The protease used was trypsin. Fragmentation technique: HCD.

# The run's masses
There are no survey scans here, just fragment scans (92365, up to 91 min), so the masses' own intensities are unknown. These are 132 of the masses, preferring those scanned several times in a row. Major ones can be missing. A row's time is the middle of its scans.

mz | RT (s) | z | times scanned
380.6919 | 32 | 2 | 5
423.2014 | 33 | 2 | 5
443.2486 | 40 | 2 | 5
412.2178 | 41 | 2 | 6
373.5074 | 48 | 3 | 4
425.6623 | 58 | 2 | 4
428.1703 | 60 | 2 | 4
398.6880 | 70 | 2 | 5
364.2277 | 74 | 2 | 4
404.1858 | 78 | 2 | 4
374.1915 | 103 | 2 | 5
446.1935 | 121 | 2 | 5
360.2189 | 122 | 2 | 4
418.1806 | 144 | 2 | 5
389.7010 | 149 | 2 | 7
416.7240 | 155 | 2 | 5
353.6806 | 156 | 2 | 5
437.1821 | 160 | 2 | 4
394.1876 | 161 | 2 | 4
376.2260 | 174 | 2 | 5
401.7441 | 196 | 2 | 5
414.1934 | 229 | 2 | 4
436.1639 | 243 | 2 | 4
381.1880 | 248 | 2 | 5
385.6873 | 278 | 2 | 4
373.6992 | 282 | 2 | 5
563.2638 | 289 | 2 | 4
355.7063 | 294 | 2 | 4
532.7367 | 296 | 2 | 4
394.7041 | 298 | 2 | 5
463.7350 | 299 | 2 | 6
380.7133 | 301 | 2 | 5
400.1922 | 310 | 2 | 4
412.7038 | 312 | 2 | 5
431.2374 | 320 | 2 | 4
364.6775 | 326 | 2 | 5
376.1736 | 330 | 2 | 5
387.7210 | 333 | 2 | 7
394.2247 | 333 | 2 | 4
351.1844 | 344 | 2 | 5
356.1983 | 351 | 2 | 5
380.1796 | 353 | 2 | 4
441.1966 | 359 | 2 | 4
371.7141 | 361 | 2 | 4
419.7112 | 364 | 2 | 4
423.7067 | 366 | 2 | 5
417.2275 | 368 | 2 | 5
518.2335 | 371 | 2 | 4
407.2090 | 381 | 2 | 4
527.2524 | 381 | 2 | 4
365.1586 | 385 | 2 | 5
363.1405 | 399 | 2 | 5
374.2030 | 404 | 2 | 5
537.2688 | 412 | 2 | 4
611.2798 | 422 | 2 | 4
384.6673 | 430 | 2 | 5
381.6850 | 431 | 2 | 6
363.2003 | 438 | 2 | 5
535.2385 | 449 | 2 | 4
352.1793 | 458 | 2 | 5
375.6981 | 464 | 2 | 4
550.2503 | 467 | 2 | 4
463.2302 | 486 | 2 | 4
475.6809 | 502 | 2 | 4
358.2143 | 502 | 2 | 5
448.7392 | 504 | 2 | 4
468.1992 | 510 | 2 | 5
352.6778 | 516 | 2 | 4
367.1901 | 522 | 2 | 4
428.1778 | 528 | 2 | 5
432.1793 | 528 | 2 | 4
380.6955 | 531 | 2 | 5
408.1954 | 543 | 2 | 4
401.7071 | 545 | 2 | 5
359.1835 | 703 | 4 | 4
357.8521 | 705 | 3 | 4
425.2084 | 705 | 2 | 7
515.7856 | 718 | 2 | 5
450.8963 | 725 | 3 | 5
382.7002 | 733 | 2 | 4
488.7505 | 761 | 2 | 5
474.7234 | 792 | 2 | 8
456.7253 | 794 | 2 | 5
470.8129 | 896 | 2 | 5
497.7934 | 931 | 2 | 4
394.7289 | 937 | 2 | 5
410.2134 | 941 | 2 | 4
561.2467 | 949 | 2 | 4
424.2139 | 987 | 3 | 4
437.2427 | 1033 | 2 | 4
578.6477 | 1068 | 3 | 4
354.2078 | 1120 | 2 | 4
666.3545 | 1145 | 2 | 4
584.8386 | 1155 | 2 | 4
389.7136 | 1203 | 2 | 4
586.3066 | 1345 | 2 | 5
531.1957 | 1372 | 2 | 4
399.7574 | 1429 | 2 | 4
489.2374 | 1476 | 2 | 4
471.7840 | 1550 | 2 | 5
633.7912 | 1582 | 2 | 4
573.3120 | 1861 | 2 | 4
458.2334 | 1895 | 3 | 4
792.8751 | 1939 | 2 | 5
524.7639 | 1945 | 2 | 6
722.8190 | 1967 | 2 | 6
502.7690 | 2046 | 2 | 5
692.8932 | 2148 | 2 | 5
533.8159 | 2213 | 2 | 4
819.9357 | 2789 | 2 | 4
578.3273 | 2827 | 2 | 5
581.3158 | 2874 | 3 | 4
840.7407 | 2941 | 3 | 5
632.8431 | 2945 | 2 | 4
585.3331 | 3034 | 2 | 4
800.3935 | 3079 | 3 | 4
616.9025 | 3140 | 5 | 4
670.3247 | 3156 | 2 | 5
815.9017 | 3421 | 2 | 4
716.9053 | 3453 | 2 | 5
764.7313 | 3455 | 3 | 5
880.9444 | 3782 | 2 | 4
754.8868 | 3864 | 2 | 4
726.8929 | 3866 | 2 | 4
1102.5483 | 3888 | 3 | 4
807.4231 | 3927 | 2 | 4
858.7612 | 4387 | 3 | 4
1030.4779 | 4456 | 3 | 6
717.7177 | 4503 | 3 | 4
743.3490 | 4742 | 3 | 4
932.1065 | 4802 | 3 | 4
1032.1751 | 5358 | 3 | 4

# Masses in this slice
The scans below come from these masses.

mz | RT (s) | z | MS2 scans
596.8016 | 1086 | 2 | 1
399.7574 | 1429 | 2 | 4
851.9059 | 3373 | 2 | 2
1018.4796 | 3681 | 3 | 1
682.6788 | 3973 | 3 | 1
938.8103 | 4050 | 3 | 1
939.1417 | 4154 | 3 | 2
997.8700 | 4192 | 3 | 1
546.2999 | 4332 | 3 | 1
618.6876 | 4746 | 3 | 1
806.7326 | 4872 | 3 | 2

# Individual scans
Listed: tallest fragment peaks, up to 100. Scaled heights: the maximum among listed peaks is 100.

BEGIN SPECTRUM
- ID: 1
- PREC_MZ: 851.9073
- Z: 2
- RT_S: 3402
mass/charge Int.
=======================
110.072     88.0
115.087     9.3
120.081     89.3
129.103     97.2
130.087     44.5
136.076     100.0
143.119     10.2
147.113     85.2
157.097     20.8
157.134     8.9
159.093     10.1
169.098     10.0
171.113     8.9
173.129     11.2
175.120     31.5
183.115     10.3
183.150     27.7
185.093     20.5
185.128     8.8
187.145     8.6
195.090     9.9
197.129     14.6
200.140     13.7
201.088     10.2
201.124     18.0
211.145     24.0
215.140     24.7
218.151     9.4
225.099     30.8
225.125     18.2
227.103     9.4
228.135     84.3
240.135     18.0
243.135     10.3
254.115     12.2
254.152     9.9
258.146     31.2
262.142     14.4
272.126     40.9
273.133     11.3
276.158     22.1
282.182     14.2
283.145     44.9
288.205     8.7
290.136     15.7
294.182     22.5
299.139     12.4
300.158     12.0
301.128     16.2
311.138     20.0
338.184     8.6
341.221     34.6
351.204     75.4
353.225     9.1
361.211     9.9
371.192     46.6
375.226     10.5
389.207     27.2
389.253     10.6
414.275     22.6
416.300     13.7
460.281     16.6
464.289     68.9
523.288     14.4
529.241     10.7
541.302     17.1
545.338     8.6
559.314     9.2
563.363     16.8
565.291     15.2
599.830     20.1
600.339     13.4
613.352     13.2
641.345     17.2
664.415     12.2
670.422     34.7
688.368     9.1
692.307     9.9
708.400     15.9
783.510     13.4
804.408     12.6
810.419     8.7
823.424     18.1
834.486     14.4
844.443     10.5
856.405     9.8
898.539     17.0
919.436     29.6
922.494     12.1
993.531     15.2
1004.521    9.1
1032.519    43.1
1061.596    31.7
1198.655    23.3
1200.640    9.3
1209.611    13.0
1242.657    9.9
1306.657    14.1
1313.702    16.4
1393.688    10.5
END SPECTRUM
Fragment ions: nothing assigned
Top hit: unassigned

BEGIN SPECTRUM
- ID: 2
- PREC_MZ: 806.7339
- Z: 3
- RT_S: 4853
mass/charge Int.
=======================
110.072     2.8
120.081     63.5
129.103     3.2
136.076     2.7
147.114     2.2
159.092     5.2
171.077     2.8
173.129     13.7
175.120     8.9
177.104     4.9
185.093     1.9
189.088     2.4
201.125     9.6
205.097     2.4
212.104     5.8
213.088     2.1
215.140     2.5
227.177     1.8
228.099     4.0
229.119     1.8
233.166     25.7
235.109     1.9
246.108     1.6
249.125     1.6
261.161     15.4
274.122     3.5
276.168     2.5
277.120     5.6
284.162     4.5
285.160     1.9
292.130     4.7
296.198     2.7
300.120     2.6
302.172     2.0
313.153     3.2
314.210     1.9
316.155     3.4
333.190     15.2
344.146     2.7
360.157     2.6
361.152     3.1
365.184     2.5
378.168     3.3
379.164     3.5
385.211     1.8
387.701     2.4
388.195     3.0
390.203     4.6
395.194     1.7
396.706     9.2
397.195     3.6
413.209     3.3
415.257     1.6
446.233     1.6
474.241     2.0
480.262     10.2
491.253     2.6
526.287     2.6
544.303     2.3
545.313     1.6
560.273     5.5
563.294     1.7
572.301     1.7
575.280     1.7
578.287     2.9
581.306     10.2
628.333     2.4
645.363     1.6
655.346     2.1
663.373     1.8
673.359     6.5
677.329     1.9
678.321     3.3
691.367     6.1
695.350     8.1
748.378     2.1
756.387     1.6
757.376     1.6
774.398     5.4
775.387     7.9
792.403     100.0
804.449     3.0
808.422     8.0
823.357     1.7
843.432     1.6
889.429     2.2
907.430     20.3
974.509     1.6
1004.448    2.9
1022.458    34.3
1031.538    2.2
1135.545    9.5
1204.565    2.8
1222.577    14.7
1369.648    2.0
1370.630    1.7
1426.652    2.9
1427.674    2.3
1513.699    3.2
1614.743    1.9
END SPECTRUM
Fragment ions: 175.120 y1, 276.168 y2, 333.190 y3, 480.262 y4, 581.306 y5, 695.350 y6, 792.403 y7, 396.706 y7(2+), 907.430 y8, 1022.458 y9, 1135.545 y10, 1222.577 y11, 1369.648 y12, 1513.699 y14, 1614.743 y15, 261.161 b2, 390.203 b3, 491.253 b4, 578.287 b5, 691.367 b6, 804.449 b7, 563.294 y5-H2O, 678.321 y6-NH3, 774.398 y7-H2O, 387.701 y7-H2O(2+), 388.195 y7-NH3(2+), 1004.448 y9-H2O, 1204.565 y11-H2O, 560.273 b5-H2O, 673.359 b6-H2O, 1031.538 b10-H2O, 233.166 a2, 663.373 a6, 171.077 internal-TS-H2O, 173.129 internal-SL-CO, 177.104 internal-GF-CO, 185.093 internal-DP-CO, 189.088 internal-TS, 201.125 internal-SL, 205.097 internal-GF, 212.104 internal-PN, 213.088 internal-DP, 215.140 internal-LT, 227.177 internal-LL, 228.099 internal-TSG-H2O, 229.119 internal-LD, 235.109 internal-FS, 246.108 internal-TSG, 249.125 internal-TF, 274.122 internal-SGF-H2O, 277.120 internal-FE, 284.162 internal-TSL-H2O, 292.130 internal-SGF, 296.198 internal-SLL-H2O, 302.172 internal-TSL, 313.153 internal-PNT, 314.210 internal-SLL, 344.146 internal-LDD, 360.157 internal-FET-H2O, 378.168 internal-FET, 379.164 internal-SGFS, 415.257 internal-TSLL, 120.081 Imm-F
Top hit: LFETSLLTSGFSLDDPNTFGTR [99%]

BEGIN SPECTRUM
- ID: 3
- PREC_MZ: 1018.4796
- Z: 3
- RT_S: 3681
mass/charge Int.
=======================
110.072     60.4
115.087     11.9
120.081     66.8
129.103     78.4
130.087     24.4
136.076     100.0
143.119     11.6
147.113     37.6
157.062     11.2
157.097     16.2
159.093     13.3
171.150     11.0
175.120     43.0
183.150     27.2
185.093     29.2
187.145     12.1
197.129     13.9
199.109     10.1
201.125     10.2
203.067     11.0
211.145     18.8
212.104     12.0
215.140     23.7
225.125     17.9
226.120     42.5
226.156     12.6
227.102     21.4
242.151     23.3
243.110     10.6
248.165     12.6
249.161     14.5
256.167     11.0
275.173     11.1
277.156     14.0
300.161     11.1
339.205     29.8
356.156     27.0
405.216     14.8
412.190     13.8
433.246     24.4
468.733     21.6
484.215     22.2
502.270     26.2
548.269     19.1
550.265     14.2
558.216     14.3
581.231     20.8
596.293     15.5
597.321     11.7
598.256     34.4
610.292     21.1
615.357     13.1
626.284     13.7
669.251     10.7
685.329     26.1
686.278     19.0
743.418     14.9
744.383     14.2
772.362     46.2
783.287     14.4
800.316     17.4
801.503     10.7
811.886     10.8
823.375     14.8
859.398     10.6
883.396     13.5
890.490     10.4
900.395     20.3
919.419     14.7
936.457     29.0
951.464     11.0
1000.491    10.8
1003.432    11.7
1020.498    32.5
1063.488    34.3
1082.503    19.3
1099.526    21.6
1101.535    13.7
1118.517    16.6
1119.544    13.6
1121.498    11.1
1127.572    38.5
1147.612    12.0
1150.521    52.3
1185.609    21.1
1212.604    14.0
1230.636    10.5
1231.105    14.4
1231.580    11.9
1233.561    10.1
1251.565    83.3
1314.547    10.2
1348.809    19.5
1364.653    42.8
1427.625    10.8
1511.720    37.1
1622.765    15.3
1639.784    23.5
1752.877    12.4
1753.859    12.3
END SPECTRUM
Fragment ions: 147.113 y1, 248.165 y2, 433.246 y4, 548.269 y5, 685.329 y6, 772.362 y7, 1063.488 y9, 1150.521 y10, 1251.565 y11, 626.284 y11(2+), 1364.653 y12, 1511.720 y13, 1639.784 y14, 1752.877 y15, 1127.572 y19(2+), 203.067 b2, 558.216 b6, 686.278 b7, 800.316 b8, 129.103 y1-H2O, 130.087 y1-NH3, 883.396 y8-NH3, 1233.561 y11-H2O, 1622.765 y14-NH3, 811.886 y14-NH3(2+), 669.251 b7-NH3, 783.287 b8-NH3, 1121.498 b11-NH3, 157.097 internal-PS-CO, 185.093 internal-PS, 187.145 internal-LT-CO, 197.129 internal-LT-H2O, 212.104 internal-NP, 215.140 internal-LT, 226.120 internal-PQ, 242.151 internal-QL, 243.110 internal-NQ, 249.161 internal-LY-CO, 277.156 internal-LY, 339.205 internal-PQL, 356.156 internal-PSGN, 405.216 internal-QLY, 484.215 internal-PSGNQ, 502.270 internal-PQLY, 615.357 internal-PQLYI, 110.072 Imm-H, 120.081 Imm-F, 136.076 Imm-Y
Top hit: SDPSGNQNPQLYIQFLTSYQSHDGQTK [99%]

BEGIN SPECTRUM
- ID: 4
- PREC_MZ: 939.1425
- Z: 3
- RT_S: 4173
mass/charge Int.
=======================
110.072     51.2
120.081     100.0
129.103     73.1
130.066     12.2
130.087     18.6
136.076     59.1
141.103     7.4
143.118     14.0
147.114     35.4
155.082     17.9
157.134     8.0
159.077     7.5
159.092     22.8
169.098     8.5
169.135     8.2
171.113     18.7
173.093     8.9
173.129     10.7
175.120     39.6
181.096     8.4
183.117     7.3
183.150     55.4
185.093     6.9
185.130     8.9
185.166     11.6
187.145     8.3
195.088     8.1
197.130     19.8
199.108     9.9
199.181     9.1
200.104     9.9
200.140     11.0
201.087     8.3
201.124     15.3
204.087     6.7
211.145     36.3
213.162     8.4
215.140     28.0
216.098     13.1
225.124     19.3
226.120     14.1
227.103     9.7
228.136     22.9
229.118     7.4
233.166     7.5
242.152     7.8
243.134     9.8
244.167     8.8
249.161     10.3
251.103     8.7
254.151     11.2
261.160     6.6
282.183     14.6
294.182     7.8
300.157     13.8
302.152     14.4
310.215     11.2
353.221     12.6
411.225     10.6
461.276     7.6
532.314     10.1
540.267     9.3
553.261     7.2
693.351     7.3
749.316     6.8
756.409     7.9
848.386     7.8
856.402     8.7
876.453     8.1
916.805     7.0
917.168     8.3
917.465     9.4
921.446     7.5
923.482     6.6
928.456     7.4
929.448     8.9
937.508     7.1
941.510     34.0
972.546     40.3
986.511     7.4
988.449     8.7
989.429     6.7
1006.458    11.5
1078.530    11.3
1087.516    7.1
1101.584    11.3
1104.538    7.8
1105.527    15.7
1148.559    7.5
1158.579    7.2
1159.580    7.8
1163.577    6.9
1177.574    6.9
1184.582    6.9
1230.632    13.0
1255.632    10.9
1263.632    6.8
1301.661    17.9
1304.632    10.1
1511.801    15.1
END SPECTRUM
Fragment ions: 147.114 y1, 461.276 y4, 532.314 y5, 972.546 y9, 1101.584 y10, 1230.632 y11, 1301.661 y12, 1511.801 y14, 756.409 y14(2+), 749.316 b7, 848.386 b8, 1006.458 b10, 1105.527 b11, 1304.632 b13, 129.103 y1-H2O, 130.087 y1-NH3, 988.449 b10-H2O, 989.429 b10-NH3, 1087.516 b11-H2O, 242.152 internal-AVA, 282.183 internal-PLA, 411.225 internal-PLAE, 540.267 internal-PLAEE, 120.081 Imm-F
Top hit: FN[+0.9840]GNISDVSAVAQPLAEEPTEIASNIK [80%]; alternatively FNGN[+0.9840]ISDVSAVAQPLAEEPTEIASNIK [5%]
These differ only in where the modification sits.

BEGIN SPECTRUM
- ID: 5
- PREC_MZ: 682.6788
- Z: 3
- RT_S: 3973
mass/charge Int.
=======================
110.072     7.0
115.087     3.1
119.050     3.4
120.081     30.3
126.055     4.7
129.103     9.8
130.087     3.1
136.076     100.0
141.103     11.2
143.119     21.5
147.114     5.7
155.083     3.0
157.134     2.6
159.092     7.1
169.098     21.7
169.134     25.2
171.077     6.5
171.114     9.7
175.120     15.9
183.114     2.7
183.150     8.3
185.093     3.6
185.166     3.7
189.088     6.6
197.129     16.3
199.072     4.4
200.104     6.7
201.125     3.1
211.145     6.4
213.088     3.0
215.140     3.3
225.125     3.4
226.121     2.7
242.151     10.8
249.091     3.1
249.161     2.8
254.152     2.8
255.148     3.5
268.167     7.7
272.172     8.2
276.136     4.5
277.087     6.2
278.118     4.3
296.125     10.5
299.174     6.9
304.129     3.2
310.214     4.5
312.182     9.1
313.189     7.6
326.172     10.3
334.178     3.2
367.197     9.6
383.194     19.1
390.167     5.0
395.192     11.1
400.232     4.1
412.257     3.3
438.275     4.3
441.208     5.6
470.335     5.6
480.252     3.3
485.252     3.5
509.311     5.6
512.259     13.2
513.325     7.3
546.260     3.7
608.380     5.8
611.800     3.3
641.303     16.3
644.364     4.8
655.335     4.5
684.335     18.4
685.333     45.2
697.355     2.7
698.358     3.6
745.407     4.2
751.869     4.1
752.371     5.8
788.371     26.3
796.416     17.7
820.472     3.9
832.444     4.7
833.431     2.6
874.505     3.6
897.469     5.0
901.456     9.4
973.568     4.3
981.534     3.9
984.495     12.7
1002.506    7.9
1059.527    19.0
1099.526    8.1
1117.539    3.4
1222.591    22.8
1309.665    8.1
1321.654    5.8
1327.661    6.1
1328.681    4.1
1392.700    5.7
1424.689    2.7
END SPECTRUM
Fragment ions: 175.120 y1, 312.182 y2, 512.259 y4, 641.303 y5, 788.371 y6, 901.456 y7, 1002.506 y8, 1059.527 y9, 1222.591 y10, 611.800 y10(2+), 1321.654 y11, 1392.700 y12, 984.495 y8-H2O, 752.371 y13-NH3(2+), 199.072 b2-H2O, 296.125 b3-H2O, 395.192 b4-H2O, 189.088 a2, 299.174 internal-QAV, 310.214 internal-PVI, 313.189 internal-IQA, 334.178 internal-AVY, 412.257 internal-VIQA, 438.275 internal-PVIQ, 509.311 internal-PVIQA, 608.380 internal-PVIQAV, 110.072 Imm-H, 120.081 Imm-F, 136.076 Imm-Y
Top hit: ESPVIQAVYGTLFEAEHR [99%]

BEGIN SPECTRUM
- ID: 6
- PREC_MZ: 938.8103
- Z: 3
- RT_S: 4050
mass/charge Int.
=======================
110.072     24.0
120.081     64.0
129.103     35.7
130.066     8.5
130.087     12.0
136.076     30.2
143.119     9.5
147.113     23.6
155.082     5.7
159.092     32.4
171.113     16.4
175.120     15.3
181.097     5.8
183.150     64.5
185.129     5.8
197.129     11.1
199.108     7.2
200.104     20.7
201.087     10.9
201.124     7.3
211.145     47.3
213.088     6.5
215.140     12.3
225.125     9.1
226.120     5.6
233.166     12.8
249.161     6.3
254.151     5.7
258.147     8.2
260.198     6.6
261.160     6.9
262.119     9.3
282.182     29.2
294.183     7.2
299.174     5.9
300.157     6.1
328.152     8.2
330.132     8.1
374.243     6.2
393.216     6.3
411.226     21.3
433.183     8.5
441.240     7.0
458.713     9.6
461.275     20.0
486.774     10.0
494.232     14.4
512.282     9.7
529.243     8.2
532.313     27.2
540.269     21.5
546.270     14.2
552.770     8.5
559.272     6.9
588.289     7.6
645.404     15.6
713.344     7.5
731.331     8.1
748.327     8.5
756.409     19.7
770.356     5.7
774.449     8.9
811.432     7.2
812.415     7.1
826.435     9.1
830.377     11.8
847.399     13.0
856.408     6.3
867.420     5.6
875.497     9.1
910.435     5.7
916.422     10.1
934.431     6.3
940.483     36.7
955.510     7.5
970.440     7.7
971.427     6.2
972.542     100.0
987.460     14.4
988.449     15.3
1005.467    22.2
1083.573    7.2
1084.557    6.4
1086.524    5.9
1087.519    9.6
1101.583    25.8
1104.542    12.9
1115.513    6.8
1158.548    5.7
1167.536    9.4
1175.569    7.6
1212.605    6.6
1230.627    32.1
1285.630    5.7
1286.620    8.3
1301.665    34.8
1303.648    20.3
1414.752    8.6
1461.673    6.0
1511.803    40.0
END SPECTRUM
Fragment ions: 147.113 y1, 260.198 y2, 374.243 y3, 461.275 y4, 532.313 y5, 875.497 y8, 972.542 y9, 486.774 y9(2+), 1101.583 y10, 1230.627 y11, 1301.665 y12, 1414.752 y13, 1511.803 y14, 756.409 y14(2+), 262.119 b2, 433.183 b4, 546.270 b5, 748.327 b7, 847.399 b8, 934.431 b9, 1005.467 b10, 1104.542 b11, 1175.569 b12, 1303.648 b13, 129.103 y1-H2O, 130.087 y1-NH3, 258.147 y5-NH3(2+), 955.510 y9-NH3, 1083.573 y10-H2O, 1084.557 y10-NH3, 1212.605 y11-H2O, 811.432 y15-H2O(2+), 529.243 b5-NH3, 830.377 b8-NH3, 916.422 b9-H2O, 987.460 b10-H2O, 988.449 b10-NH3, 1086.524 b11-H2O, 1087.519 b11-NH3, 1158.548 b12-NH3, 1285.630 b13-H2O, 1286.620 b13-NH3, 143.119 internal-AV-CO, 171.113 internal-AV, 181.097 internal-PT-H2O, 183.150 internal-PL-CO, 185.129 internal-LA, 199.108 internal-PT, 200.104 internal-AQ, 201.087 internal-AE, 201.124 internal-IS, 211.145 internal-PL, 226.120 internal-QP, 282.182 internal-PLA, 299.174 internal-VAQ, 328.152 internal-EPT, 330.132 internal-AEE, 411.226 internal-PLAE, 540.269 internal-PLAEE, 120.081 Imm-F
Top hit: FNGNISDVSAVAQPLAEEPTEIASNIK [99%]

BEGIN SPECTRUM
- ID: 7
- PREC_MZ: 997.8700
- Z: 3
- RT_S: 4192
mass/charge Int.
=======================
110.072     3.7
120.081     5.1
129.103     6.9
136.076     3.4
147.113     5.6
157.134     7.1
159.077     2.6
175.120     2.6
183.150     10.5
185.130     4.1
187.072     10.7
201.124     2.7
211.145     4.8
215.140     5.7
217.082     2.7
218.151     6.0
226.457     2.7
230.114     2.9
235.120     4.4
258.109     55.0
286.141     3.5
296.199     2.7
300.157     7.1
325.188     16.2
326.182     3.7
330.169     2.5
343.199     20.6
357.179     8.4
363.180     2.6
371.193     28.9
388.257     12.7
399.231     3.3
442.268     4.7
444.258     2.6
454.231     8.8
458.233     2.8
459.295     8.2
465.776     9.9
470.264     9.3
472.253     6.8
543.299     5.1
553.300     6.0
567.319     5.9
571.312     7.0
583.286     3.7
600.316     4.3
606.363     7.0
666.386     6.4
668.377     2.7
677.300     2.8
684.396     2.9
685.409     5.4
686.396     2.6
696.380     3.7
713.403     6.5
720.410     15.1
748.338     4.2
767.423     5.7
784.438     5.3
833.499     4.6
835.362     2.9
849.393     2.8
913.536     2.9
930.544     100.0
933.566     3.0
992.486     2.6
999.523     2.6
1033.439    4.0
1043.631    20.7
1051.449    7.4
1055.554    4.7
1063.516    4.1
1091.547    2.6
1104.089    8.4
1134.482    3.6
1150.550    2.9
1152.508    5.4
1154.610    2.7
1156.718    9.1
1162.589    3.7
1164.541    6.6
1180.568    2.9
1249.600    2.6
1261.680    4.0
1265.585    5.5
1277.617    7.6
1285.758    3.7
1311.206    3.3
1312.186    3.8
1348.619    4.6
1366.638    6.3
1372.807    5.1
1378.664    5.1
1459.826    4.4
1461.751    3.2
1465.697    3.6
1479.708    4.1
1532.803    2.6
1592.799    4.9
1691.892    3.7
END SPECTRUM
Fragment ions: 147.113 y1, 218.151 y2, 388.257 y4, 459.295 y5, 606.363 y6, 720.410 y7, 833.499 y8, 930.544 y9, 465.776 y9(2+), 1043.631 y10, 1156.718 y11, 1285.758 y12, 1459.826 y14, 1055.554 y20(2+), 1104.089 y21(2+), 1154.610 y22(2+), 1261.680 y24(2+), 1311.206 y25(2+), 187.072 b2, 258.109 b3, 371.193 b4, 470.264 b5, 571.312 b6, 684.396 b7, 1461.751 b14, 129.103 y1-H2O, 201.124 y2-NH3, 442.268 y5-NH3, 553.300 b6-H2O, 666.386 b7-H2O, 159.077 a2, 230.114 a3, 343.199 a4, 157.134 internal-AI-CO, 183.150 internal-LP-CO, 185.130 internal-AI, 211.145 internal-LP, 215.140 internal-TL, 217.082 internal-SE, 235.120 internal-PH, 300.157 internal-DAI, 325.188 internal-PIN, 330.169 internal-SEL, 363.180 internal-PHQ, 543.299 internal-PINFA, 600.316 internal-PINFAG, 677.300 internal-PHQGQE, 110.072 Imm-H, 120.081 Imm-F
Top hit: ADAIVTLTPHQGQEASSELLPINFAGLAK [90%]

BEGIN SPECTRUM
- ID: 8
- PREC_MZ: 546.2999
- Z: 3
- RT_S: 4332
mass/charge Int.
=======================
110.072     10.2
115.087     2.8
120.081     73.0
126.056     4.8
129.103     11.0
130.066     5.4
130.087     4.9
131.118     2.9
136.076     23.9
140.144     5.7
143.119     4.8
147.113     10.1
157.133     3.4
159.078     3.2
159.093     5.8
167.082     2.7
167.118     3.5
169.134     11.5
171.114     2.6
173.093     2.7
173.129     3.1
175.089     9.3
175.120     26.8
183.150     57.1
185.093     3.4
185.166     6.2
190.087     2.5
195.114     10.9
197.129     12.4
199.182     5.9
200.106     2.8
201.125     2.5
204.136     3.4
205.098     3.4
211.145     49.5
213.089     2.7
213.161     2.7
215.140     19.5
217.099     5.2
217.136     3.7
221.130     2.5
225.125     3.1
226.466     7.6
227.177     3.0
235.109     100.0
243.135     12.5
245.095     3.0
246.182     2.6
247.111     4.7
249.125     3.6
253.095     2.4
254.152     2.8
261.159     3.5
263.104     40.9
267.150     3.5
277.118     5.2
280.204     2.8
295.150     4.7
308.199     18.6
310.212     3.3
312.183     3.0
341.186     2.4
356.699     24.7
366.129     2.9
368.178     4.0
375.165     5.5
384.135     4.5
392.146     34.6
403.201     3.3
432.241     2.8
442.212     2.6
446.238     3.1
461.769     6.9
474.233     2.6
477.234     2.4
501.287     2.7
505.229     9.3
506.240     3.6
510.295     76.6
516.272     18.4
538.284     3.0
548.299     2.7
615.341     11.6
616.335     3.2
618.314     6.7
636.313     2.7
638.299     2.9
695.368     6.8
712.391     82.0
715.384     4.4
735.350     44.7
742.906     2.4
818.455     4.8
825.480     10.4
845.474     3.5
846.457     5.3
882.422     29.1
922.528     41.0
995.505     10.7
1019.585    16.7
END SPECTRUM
Fragment ions: 175.120 y1, 312.183 y2, 516.272 y4, 615.341 y5, 712.391 y6, 356.699 y6(2+), 825.480 y7, 922.528 y8, 461.769 y8(2+), 1019.585 y9, 510.295 y9(2+), 263.104 b2, 392.146 b3, 505.229 b4, 618.314 b5, 295.150 y2-NH3, 695.368 y6-NH3, 245.095 b2-H2O, 235.109 a2, 477.234 a4, 167.118 internal-PP-CO, 169.134 internal-PV-CO, 183.150 internal-LP-CO, 195.114 internal-PP, 197.129 internal-PV, 199.182 internal-IL-CO, 205.098 internal-GF, 211.145 internal-LP, 215.140 internal-EI-CO, 225.125 internal-EI-H2O, 227.177 internal-IL, 243.135 internal-EI, 249.125 internal-FE-CO, 254.152 internal-PVG, 277.118 internal-FE, 308.199 internal-LPP, 310.212 internal-LPV, 538.284 internal-PVGFH, 110.072 Imm-H, 120.081 Imm-F
Top hit: DFEILPPLPVGFHR [99%]

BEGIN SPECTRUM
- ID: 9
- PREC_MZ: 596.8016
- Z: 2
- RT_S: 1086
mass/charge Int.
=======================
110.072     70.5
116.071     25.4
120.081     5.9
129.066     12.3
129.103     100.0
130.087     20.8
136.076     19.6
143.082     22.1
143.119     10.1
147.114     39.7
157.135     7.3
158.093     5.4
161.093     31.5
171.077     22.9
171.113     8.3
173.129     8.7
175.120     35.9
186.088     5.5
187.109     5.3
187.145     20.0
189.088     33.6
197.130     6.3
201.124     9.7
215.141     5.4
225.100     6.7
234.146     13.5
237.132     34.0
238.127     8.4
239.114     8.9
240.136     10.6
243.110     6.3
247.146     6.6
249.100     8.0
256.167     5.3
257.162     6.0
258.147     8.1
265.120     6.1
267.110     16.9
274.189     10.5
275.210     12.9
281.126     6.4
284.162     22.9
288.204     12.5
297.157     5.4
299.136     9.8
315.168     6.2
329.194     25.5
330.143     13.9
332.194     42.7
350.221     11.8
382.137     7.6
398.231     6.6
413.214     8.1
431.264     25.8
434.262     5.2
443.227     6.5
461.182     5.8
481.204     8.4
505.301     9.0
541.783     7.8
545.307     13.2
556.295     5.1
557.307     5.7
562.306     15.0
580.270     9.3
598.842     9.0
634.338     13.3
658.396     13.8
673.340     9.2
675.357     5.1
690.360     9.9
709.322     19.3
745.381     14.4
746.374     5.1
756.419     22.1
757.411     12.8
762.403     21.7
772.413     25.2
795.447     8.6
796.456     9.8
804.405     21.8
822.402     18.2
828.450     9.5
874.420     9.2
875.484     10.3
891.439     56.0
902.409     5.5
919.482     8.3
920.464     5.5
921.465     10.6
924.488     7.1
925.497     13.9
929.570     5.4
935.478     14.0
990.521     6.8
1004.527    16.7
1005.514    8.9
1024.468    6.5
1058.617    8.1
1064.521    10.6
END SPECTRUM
Fragment ions: 147.114 y1, 332.194 y3, 431.264 y4, 562.306 y5, 690.360 y6, 804.405 y7, 891.439 y8, 1004.527 y9, 189.088 b2, 129.103 y1-H2O, 130.087 y1-NH3, 257.162 y2-H2O, 258.147 y2-NH3, 315.168 y3-NH3, 673.340 y6-NH3, 874.420 y8-NH3, 171.077 b2-H2O, 284.162 b3-H2O, 161.093 a2, 330.143 internal-SNQ, 443.227 internal-LSNQ, 461.182 internal-SNQM
Top hit: STLSNQMVGQK [99%]
Likely also present: AGSTIQEASISK, 2+, precursor 596.31. Ions: 129.066 b2, 234.146 y2, 434.262 y4, 505.301 y5, 762.403 y7, 875.484 y8

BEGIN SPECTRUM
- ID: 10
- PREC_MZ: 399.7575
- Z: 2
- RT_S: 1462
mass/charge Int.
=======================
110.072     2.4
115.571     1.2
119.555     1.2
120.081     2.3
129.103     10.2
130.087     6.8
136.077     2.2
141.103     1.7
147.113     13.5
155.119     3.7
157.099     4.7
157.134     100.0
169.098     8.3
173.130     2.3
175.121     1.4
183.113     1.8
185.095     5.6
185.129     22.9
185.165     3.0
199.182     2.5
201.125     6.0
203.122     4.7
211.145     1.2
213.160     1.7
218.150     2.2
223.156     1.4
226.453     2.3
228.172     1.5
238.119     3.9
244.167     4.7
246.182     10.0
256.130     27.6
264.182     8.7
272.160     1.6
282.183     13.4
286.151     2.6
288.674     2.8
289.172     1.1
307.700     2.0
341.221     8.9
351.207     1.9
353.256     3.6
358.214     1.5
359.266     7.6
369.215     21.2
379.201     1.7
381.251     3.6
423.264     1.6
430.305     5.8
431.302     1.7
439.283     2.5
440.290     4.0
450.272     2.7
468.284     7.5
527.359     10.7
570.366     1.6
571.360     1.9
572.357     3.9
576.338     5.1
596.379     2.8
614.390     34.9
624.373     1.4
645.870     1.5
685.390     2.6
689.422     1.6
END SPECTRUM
Fragment ions: 147.113 y1, 246.182 y2, 359.266 y3, 430.305 y4, 527.359 y5, 264.182 y5(2+), 614.390 y6, 307.700 y6(2+), 185.129 b2, 272.160 b3, 369.215 b4, 129.103 y1-H2O, 130.087 y1-NH3, 228.172 y2-H2O, 596.379 y6-H2O, 351.207 b4-H2O, 157.134 a2, 244.167 a3, 341.221 a4, 141.103 internal-PA-CO, 169.098 internal-PA, 173.130 internal-IS-CO, 183.113 internal-IS-H2O, 185.165 internal-LV-CO, 201.125 internal-IS, 213.160 internal-LV, 238.119 internal-SPA-H2O, 256.130 internal-SPA, 282.183 internal-PAL, 381.251 internal-PALV
Top hit: AISPALVK [98%]

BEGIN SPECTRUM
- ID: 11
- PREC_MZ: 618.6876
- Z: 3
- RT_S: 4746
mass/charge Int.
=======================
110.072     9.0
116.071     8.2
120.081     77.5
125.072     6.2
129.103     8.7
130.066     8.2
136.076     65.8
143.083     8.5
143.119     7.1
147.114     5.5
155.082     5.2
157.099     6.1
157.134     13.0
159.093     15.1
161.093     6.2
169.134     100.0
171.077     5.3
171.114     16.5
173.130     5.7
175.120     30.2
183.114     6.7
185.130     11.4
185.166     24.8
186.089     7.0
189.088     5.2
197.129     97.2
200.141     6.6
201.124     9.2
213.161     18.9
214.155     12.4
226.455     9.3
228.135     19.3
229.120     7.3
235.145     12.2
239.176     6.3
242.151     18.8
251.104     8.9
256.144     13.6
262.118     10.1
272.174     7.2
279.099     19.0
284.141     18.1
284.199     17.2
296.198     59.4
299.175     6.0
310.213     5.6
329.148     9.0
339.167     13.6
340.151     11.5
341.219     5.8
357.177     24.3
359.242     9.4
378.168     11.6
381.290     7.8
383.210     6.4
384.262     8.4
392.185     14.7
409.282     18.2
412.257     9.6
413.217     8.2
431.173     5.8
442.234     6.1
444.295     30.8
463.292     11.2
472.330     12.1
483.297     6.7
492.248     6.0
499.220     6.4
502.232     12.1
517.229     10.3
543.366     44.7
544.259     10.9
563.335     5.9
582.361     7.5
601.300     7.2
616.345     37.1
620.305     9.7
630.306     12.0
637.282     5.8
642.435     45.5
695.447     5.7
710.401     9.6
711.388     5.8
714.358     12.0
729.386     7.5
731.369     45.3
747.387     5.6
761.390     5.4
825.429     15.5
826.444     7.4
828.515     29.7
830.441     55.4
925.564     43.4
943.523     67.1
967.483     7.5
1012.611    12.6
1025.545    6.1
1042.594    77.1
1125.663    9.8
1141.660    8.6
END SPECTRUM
Fragment ions: 175.120 y1, 359.242 y3, 472.330 y4, 543.366 y5, 642.435 y6, 828.515 y7, 925.564 y8, 463.292 y8(2+), 1012.611 y9, 1125.663 y10, 563.335 y10(2+), 189.088 b2, 517.229 b5, 630.306 b6, 729.386 b7, 171.077 b2-H2O, 499.220 b5-H2O, 825.429 b8-NH3, 161.093 a2, 159.093 Imm-W
Top hit: STQEAIVLSPWVALAIR [99%]

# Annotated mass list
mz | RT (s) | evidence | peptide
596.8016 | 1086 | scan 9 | STLSNQMVGQK
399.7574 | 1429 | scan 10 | AISPALVK
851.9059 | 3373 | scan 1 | not assigned
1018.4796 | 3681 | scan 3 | SDPSGNQNPQLYIQFLTSYQSHDGQTK
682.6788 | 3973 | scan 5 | ESPVIQAVYGTLFEAEHR
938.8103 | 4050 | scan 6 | FNGNISDVSAVAQPLAEEPTEIASNIK
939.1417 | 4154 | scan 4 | FN[+0.9840]GNISDVSAVAQPLAEEPTEIASNIK (site uncertain)
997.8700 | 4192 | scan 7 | ADAIVTLTPHQGQEASSELLPINFAGLAK
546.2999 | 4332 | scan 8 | DFEILPPLPVGFHR
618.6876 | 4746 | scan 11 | STQEAIVLSPWVALAIR
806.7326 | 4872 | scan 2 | LFETSLLTSGFSLDDPNTFGTR